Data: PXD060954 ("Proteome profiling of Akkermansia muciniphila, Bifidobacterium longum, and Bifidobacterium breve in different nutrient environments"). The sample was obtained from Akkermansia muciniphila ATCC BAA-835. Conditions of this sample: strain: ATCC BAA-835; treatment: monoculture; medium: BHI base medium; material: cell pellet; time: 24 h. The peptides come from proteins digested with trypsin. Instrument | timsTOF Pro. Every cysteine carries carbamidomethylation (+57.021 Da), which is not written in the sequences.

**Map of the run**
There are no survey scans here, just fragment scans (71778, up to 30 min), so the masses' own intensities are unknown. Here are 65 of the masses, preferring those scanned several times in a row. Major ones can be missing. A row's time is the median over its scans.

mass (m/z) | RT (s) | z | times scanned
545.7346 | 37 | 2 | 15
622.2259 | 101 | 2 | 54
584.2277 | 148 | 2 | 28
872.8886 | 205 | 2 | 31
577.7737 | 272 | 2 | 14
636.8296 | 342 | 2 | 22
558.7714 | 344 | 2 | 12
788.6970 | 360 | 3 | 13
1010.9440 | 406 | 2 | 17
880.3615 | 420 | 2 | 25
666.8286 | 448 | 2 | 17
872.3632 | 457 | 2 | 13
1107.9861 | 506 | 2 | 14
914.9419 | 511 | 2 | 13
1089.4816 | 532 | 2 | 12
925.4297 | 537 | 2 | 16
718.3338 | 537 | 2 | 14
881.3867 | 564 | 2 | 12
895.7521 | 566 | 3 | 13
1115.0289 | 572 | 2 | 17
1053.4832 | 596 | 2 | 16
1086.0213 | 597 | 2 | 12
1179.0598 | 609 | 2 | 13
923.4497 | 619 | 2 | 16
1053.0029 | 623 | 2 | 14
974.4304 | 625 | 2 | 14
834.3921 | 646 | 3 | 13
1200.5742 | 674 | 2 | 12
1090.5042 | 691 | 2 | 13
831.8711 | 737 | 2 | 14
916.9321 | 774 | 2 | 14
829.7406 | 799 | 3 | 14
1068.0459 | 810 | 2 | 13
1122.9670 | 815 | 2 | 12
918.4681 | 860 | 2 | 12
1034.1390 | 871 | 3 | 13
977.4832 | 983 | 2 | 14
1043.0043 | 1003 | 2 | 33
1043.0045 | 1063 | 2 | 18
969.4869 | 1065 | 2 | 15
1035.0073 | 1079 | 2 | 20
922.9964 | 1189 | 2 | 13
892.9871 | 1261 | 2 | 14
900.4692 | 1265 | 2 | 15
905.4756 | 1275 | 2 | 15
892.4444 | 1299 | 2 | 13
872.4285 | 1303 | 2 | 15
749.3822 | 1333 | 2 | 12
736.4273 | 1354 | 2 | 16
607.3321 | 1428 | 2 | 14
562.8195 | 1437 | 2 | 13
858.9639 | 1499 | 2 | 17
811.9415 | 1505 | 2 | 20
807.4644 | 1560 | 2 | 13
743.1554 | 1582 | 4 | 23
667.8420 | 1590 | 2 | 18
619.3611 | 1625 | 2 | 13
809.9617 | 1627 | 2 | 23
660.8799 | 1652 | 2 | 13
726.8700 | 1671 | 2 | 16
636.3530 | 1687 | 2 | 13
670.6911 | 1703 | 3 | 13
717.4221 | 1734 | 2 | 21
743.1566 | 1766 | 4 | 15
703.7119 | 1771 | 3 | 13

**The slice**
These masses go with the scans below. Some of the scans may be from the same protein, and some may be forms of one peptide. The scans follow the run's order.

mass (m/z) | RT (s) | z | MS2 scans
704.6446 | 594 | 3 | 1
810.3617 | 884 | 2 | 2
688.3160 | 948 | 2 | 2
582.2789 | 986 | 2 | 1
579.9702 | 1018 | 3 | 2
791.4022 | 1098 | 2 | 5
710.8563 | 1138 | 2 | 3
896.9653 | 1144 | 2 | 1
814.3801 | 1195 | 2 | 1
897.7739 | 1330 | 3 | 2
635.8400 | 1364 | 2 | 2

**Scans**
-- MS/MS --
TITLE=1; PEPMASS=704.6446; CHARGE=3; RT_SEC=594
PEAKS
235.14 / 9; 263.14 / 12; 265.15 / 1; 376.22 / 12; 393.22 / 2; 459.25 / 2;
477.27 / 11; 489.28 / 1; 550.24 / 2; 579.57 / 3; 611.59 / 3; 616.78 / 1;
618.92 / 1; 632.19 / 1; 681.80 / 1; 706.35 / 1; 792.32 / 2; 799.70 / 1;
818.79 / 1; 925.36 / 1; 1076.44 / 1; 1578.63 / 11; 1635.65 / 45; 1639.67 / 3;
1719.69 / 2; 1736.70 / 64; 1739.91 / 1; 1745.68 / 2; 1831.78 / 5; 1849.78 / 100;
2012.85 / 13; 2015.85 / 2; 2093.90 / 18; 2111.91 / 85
Best match: VYLTGGCERPGEQDCTNR - probable, 90%
Protein: Kelch repeat-containing protein (Amuc_1425, B2UKX4)
Fragment ions: 235.14 a2, 263.14 b2, 376.22 b3, 459.25 b4-H2O, 477.27 b4, 550.24 y4, 579.57 y15+++, 616.78 y10++, 1076.44 y9, 1578.63 y13, 1635.65 y14, 1719.69 y15-NH3, 1736.70 y15, 1831.78 y16-H2O, 1849.78 y16, 2012.85 y17, 2111.91 prec

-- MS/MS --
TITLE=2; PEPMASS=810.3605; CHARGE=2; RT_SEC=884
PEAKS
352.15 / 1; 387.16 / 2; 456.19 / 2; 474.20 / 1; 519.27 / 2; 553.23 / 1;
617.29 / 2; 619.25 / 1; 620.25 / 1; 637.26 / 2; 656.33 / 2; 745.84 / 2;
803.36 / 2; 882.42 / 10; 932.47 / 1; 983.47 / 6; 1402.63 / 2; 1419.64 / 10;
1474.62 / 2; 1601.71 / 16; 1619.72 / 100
Best match: EAWSYTPEHGWTR - secure, 99%
Protein: Kelch repeat-containing protein (Amuc_1425, B2UKX4)
Fragment ions: 352.15 int SYT, 387.16 b3, 456.19 b4-H2O, 474.20 b4, 519.27 y4, 617.29 y10++, 619.25 b5-H2O, 637.26 b5, 656.33 y5, 745.84 y12++, 882.42 y7, 983.47 y8, 1419.64 y11, 1619.72 prec

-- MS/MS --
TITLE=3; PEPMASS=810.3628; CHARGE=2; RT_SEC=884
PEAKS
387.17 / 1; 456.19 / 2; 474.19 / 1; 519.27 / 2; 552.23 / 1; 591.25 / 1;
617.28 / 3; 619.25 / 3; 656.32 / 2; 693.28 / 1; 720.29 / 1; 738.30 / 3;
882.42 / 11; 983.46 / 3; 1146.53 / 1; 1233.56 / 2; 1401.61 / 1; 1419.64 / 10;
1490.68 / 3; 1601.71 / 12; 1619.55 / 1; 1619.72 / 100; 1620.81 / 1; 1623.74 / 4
The same precursor as scan 2 and at about the same time. The peaks in common include scan 2's b4, y4, y5, y7, y8, y10++ and y11.
Best match: EAWSYTPEHGWTR - secure, 99%
Protein: Kelch repeat-containing protein (Amuc_1425, B2UKX4)
Fragment ions: 456.19 b4-H2O, 474.19 b4, 519.27 y4, 617.28 y10++, 619.25 b5-H2O, 656.32 y5, 720.29 b6-H2O, 738.30 b6, 882.42 y7, 983.46 y8, 1146.53 y9, 1233.56 y10, 1419.64 y11, 1490.68 y12, 1619.72 prec

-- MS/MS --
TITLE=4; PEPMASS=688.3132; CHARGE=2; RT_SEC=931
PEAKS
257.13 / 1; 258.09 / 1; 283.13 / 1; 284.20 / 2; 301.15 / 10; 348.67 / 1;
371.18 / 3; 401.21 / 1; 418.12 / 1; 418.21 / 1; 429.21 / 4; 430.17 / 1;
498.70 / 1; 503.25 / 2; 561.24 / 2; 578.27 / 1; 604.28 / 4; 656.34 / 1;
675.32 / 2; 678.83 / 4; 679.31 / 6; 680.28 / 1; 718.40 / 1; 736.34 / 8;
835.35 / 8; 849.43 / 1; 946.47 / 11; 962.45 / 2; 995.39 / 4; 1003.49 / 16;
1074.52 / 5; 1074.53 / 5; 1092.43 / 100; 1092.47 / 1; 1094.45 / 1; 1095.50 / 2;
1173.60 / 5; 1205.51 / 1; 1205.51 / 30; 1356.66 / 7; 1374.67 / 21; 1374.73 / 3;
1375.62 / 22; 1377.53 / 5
Best match: AVLPCCAWQDR - secure, 99%
Protein: Kelch repeat-containing protein (Amuc_1425, B2UKX4)
Fragment ions: 258.09 int PC, 284.20 b3, 418.12 int PCC, 418.21 y3, 430.17 int WQD, 604.28 y4, 675.32 y5, 679.31 prec-H2O++, 835.35 y6, 995.39 y7, 1092.43 y8, 1205.51 y9, 1375.62 prec

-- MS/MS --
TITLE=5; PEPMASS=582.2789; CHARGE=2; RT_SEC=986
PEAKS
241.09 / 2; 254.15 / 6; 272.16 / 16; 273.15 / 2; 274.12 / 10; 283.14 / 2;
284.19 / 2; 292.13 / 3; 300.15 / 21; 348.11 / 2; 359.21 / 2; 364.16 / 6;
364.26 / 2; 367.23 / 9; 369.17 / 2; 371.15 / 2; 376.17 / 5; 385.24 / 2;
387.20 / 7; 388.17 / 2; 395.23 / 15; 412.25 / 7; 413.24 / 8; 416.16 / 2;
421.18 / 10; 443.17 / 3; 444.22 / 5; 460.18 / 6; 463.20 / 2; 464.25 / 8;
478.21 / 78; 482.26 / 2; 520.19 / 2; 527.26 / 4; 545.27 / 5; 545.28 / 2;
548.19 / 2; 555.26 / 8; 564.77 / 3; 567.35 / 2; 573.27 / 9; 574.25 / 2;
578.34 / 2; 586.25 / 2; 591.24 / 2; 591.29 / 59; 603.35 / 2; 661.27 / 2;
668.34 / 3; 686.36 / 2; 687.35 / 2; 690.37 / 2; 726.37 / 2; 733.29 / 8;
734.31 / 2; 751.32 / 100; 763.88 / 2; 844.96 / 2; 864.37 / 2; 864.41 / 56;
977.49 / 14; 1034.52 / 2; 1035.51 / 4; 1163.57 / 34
Best match: EGLLCIGGCGK - secure, 99%
Protein: Kelch repeat-containing protein (Amuc_1425, B2UKX4)
Fragment ions: 272.16 a3, 274.12 int LC, 284.19 int GLL, 300.15 b3, 364.16 y3, 376.17 y7++, 385.24 a4, 387.20 int LLC, 395.23 b4-H2O, 413.24 b4, 421.18 y4, 478.21 y5, 545.27 a5, 555.26 b5-H2O, 573.27 b5, 591.29 y6, 668.34 b6-H2O, 686.36 b6, 751.32 y7, 864.41 y8, 977.49 y9, 1034.52 y10

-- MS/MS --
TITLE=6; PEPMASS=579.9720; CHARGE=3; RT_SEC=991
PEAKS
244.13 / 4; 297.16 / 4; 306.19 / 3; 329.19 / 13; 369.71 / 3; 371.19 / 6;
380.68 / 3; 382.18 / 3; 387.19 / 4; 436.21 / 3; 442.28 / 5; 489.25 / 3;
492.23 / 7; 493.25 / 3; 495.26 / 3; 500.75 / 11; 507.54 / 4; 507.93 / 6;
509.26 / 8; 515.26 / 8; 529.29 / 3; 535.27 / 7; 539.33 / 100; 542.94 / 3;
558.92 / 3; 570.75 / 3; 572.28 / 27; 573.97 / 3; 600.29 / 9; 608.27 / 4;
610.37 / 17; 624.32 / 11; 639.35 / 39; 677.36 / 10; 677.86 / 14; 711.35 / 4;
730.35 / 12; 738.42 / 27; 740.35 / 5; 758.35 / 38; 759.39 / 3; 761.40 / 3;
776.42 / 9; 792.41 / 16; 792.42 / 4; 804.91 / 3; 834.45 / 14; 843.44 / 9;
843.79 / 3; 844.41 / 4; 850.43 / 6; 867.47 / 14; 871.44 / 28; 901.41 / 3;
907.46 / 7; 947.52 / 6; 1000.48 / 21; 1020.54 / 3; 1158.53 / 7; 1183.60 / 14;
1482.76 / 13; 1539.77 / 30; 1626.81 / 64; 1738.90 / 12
Best match: RTEQGWLEQAPLPGR - secure, 99%
Protein: Kelch repeat-containing protein (Amuc_1425, B2UKX4)
Fragment ions: 329.19 y3, 369.71 y7++, 371.19 int LEQ, 387.19 b3, 442.28 y4, 492.23 b8-NH3++, 500.75 b8++, 515.26 b4, 539.33 y5, 572.28 b5, 573.97 prec-H2O+++, 600.29 b10++, 610.37 y6, 738.42 y7, 740.35 b6-H2O, 758.35 b6, 843.44 a7, 850.43 y8-NH3, 867.47 y8, 871.44 b7, 1000.48 b8
Likely also present: ISGEGLYIMHPGPVNR, charge 3, m/z 580.64; its peaks: 639.35 y6, 907.46 y8, 1020.54 y9, 1183.60 y10, 1539.77 y14, 1626.81 y15

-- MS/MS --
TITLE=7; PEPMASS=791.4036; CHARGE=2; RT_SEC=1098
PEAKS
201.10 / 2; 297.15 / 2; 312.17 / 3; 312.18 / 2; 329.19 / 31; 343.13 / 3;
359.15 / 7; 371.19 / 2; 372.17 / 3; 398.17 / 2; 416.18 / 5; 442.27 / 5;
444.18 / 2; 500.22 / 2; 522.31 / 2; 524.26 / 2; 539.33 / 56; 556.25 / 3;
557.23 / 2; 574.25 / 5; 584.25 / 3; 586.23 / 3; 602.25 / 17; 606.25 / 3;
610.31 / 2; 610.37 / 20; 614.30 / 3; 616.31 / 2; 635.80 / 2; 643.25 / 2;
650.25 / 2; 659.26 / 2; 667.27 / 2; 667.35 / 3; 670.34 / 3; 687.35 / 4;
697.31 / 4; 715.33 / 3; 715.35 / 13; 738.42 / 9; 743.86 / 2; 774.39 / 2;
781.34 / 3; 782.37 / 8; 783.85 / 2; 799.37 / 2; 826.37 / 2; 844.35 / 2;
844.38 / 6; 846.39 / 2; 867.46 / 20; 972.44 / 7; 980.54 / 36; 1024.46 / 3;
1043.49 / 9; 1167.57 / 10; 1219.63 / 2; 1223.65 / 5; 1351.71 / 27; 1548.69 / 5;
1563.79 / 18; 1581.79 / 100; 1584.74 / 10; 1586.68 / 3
Relative to scan 6, the neutral mass is about 156.10 Da lighter. Shared peaks include scan 6's y3, y4, y5, y6, y7 and y8. Shifted by that mass: that scan's b4 to 359.15 (b3 here), b5 to 416.18 (b4 here), b6 to 602.25 (b5 here), b7 to 715.35 (b6 here), b8 to 844.38 (b7 here).
Best match: TEQGWLEQAPLPGR - secure, 99%
Protein: Kelch repeat-containing protein (Amuc_1425, B2UKX4)
Fragment ions: 297.15 int QAP, 312.17 y3-NH3, 329.19 y3, 359.15 b3, 371.19 int LEQ, 372.17 int QGW, 398.17 b4-H2O, 416.18 b4, 442.27 y4, 522.31 y5-NH3, 539.33 y5, 584.25 b5-H2O, 602.25 b5, 610.37 y6, 667.35 y12-H2O++, 687.35 a6, 715.35 b6, 738.42 y7, 826.37 b7-H2O, 844.38 b7, 867.46 y8, 972.44 b8, 980.54 y9, 1043.49 b9, 1223.65 y11, 1351.71 y12, 1581.79 prec

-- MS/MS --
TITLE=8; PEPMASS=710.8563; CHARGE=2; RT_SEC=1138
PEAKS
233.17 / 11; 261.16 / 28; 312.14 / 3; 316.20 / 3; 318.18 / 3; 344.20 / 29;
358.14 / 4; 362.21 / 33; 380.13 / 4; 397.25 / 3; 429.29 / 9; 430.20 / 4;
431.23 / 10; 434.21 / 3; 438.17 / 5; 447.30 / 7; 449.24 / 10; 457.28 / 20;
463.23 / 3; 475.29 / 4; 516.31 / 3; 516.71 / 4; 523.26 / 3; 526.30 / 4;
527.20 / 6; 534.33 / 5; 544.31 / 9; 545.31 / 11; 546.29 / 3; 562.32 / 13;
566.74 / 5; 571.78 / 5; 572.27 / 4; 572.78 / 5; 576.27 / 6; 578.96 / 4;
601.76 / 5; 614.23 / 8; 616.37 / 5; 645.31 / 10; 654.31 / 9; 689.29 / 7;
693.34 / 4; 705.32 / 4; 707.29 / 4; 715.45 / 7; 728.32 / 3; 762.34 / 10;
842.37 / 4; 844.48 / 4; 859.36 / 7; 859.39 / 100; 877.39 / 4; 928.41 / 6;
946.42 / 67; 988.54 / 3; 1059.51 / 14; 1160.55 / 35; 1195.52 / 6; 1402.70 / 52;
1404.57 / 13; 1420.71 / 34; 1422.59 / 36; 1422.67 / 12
Best match: IFTLSPGENEWK - secure, 99%
Protein: Kelch repeat-containing protein (Amuc_1425, B2UKX4)
Fragment ions: 233.17 a2, 261.16 b2, 344.20 b3-H2O, 362.21 b3, 430.20 y7++, 447.30 a4, 457.28 b4-H2O, 475.29 b4, 544.31 b5-H2O, 562.32 b5, 571.78 y10-H2O++, 572.27 y10-NH3++, 576.27 y4, 645.31 y11-H2O++, 654.31 y11++, 705.32 y5, 762.34 y6, 842.37 y7-NH3, 859.39 y7, 928.41 y8-H2O, 946.42 y8, 1059.51 y9, 1160.55 y10
Likely also present: FSQAGSEVSALLGR, charge 2, m/z 711.37; its peaks: 616.37 y6, 715.45 y7, 844.48 y8, 988.54 y10

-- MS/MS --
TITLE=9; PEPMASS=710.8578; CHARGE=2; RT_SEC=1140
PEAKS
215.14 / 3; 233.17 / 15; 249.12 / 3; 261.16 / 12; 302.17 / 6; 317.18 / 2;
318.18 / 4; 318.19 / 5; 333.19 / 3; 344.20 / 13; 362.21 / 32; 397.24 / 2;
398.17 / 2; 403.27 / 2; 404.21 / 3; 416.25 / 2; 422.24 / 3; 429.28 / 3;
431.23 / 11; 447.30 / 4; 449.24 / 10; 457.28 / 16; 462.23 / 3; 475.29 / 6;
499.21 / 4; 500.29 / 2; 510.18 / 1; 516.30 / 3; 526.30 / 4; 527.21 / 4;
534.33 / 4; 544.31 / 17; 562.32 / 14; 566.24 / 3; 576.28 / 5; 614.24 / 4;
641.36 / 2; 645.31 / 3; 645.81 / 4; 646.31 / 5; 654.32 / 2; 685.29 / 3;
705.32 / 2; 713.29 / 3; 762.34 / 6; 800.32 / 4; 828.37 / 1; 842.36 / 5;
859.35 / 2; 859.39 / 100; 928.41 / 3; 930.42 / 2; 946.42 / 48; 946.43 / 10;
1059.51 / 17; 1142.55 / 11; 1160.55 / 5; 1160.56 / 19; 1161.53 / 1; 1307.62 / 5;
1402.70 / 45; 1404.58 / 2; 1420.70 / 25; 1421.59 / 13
The same precursor as scan 8 and at about the same time. The peaks in common include that scan's y4, y5, y6, y7, y8, y9, y10 and y11++.
Best match: IFTLSPGENEWK - secure, 99%
Protein: Kelch repeat-containing protein (Amuc_1425, B2UKX4)
Fragment ions: 215.14 int TL, 233.17 a2, 261.16 b2, 302.17 int TLS, 333.19 y2, 344.20 b3-H2O, 362.21 b3, 398.17 int PGEN, 447.30 a4, 449.24 int FTLS, 457.28 b4-H2O, 462.23 y3, 475.29 b4, 527.21 int PGENE, 534.33 a5, 544.31 b5-H2O, 562.32 b5, 576.28 y4, 641.36 b6-H2O, 645.31 y11-H2O++, 645.81 y11-NH3++, 646.31 y11-NH3++ M+1, 654.32 y11++, 705.32 y5, 713.29 int PGENEW, 762.34 y6, 842.36 y7-NH3, 859.39 y7, 928.41 y8-H2O, 946.43 y8, 1059.51 y9, 1142.55 y10-H2O, 1160.56 y10, 1307.62 y11, 1420.70 prec

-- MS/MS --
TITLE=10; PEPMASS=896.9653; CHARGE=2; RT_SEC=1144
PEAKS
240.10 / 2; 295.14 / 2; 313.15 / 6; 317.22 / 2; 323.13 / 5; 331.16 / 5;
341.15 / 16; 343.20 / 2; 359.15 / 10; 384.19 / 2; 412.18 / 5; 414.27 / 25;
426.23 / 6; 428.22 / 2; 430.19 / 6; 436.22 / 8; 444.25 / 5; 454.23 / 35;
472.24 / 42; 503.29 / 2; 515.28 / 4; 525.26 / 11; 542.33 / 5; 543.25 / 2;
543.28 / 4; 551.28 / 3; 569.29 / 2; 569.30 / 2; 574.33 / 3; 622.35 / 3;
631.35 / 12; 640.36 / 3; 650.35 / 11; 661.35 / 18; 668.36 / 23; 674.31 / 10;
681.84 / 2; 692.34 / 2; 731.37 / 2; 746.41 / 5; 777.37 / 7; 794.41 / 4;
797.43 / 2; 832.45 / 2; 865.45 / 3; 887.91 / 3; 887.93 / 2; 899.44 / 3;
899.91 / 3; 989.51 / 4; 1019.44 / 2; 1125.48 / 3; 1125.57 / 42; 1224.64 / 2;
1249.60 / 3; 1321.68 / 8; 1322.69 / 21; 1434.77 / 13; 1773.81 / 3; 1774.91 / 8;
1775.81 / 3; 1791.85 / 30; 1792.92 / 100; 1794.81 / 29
Best match: EAGTLPVPYAYGASAGIR - secure, 99%
Protein: Kelch repeat-containing protein (Amuc_1425, B2UKX4)
Fragment ions: 240.10 b3-H2O, 331.16 a4, 341.15 b4-H2O, 343.20 int AGTL, 359.15 b4, 454.23 b5-H2O, 472.24 b5, 503.29 y5, 551.28 b6-H2O, 569.29 b6, 574.33 y6, 631.35 y7, 640.36 a7, 650.35 b7-H2O, 661.35 y13++, 668.36 b7, 777.37 y8-NH3, 794.41 y8, 832.45 y17++, 865.45 y9, 1125.57 y11, 1224.64 y12, 1321.68 y13, 1434.77 y14, 1792.92 prec
Likely also present: GDASVLMEQDGFQPLGK, charge 2, m/z 896.43; its peaks: 414.27 y4, 430.19 b5, 542.33 y5, 543.28 b6, 674.31 b7, 989.51 y9

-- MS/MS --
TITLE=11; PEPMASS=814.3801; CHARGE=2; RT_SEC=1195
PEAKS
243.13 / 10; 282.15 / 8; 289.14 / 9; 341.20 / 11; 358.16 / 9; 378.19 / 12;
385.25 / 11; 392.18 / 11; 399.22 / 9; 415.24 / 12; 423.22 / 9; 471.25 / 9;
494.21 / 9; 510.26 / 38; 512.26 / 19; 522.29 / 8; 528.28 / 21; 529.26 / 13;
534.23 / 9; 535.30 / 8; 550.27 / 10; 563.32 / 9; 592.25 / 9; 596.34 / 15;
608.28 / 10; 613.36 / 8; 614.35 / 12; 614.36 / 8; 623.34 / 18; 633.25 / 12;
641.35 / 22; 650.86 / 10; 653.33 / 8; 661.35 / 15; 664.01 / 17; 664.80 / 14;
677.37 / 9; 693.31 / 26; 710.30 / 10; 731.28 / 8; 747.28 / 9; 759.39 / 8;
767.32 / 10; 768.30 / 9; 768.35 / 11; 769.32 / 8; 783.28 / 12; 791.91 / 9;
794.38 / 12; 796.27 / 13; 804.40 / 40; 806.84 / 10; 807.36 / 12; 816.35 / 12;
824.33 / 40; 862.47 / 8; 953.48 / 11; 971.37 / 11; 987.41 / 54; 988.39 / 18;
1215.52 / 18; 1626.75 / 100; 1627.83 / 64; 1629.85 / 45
Best match: ELGLDLYGGCFNNR - secure, 99%
Protein: Peptidase M15C domain-containing protein (Amuc_1996, B2UP36)
Fragment ions: 243.13 b2, 282.15 b3-H2O, 399.22 int LGLD, 494.21 y8++, 510.26 b5-H2O, 550.27 y4, 623.34 b6-H2O, 641.35 b6, 664.80 y11++, 693.31 y12++, 710.30 y5, 767.32 y6, 804.40 b7, 824.33 y7, 987.41 y8, 1215.52 y10

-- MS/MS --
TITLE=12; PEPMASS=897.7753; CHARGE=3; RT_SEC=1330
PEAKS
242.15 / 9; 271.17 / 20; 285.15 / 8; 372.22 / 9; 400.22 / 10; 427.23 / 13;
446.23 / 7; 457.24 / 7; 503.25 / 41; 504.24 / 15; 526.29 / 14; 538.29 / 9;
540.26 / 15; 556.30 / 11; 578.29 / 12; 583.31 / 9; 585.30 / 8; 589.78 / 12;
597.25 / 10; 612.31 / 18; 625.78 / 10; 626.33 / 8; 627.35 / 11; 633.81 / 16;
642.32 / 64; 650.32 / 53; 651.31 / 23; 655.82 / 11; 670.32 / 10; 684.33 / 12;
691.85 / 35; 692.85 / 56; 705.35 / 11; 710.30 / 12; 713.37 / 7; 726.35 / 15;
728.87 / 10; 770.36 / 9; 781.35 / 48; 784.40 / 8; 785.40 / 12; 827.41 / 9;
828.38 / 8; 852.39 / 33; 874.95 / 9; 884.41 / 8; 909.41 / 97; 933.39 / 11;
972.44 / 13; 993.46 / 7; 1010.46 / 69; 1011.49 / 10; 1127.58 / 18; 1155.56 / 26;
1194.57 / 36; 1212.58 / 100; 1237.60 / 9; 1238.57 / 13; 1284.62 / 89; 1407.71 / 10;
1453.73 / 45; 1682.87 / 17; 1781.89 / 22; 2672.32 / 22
Best match: unknown
Several fragments fit a peptide of similar m/z: IQANNANTGTGIGAVAGGLTGAMFGGGNAK, charge 3, m/z 897.44; its peaks: 242.15 b2, 427.23 b4, 612.31 b6, 650.32 y7, 726.35 b7, 1237.60 y14, 1407.71 y16

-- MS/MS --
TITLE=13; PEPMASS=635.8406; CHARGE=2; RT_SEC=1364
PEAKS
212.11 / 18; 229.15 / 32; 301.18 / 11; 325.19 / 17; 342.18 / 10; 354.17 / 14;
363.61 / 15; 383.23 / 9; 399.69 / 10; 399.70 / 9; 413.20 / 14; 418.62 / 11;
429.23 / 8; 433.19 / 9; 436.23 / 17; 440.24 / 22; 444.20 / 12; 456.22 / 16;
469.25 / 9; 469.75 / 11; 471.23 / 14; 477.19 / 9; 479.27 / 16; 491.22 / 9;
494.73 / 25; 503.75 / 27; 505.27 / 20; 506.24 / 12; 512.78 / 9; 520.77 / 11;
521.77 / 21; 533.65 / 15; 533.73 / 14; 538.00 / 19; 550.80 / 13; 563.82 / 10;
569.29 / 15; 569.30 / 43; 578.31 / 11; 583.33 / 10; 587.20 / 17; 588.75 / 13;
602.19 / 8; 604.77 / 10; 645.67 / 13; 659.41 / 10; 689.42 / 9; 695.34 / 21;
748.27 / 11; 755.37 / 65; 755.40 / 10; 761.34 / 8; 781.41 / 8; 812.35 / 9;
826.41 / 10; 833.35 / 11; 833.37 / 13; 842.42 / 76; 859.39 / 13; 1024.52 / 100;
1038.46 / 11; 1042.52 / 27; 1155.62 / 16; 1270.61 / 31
Best match: RSPEVWSISLP - secure, 98%
Protein: Kelch repeat-containing protein (Amuc_1425, B2UKX4)
Fragment ions: 229.15 y2, 413.20 b7-NH3++, 469.25 b8-H2O++, 521.77 b9++, 569.30 b5, 578.31 b10++, 755.37 b6, 842.42 b7, 1024.52 b9-H2O, 1042.52 b9, 1155.62 b10

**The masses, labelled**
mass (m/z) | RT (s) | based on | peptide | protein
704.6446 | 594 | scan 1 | VYLTGGCERPGEQDCTNR | Kelch repeat-containing protein (B2UKX4)
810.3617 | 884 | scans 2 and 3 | EAWSYTPEHGWTR | Kelch repeat-containing protein (B2UKX4)
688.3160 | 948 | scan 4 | AVLPCCAWQDR | Kelch repeat-containing protein (B2UKX4)
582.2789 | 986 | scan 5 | EGLLCIGGCGK | Kelch repeat-containing protein (B2UKX4)
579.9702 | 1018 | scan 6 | RTEQGWLEQAPLPGR | Kelch repeat-containing protein (B2UKX4)
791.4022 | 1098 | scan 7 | TEQGWLEQAPLPGR | Kelch repeat-containing protein (B2UKX4)
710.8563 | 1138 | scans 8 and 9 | IFTLSPGENEWK | Kelch repeat-containing protein (B2UKX4)
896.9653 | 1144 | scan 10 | EAGTLPVPYAYGASAGIR | Kelch repeat-containing protein (B2UKX4)
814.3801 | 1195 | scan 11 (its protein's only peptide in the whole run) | ELGLDLYGGCFNNR | Peptidase M15C domain-containing protein (B2UP36) (rests on one peptide)
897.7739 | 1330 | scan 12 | unlabelled | -
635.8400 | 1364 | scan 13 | RSPEVWSISLP | Kelch repeat-containing protein (B2UKX4)

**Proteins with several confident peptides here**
- Scans 1, 2, 3, 4, 5, 6, 7, 8, 9, 10 and 13: 9 peptides of Kelch repeat-containing protein (Amuc_1425, B2UKX4). These scans cover residues 57-97, 138-155, 163-177, 213-225, 294-304 and 317-327 of its 327 residues.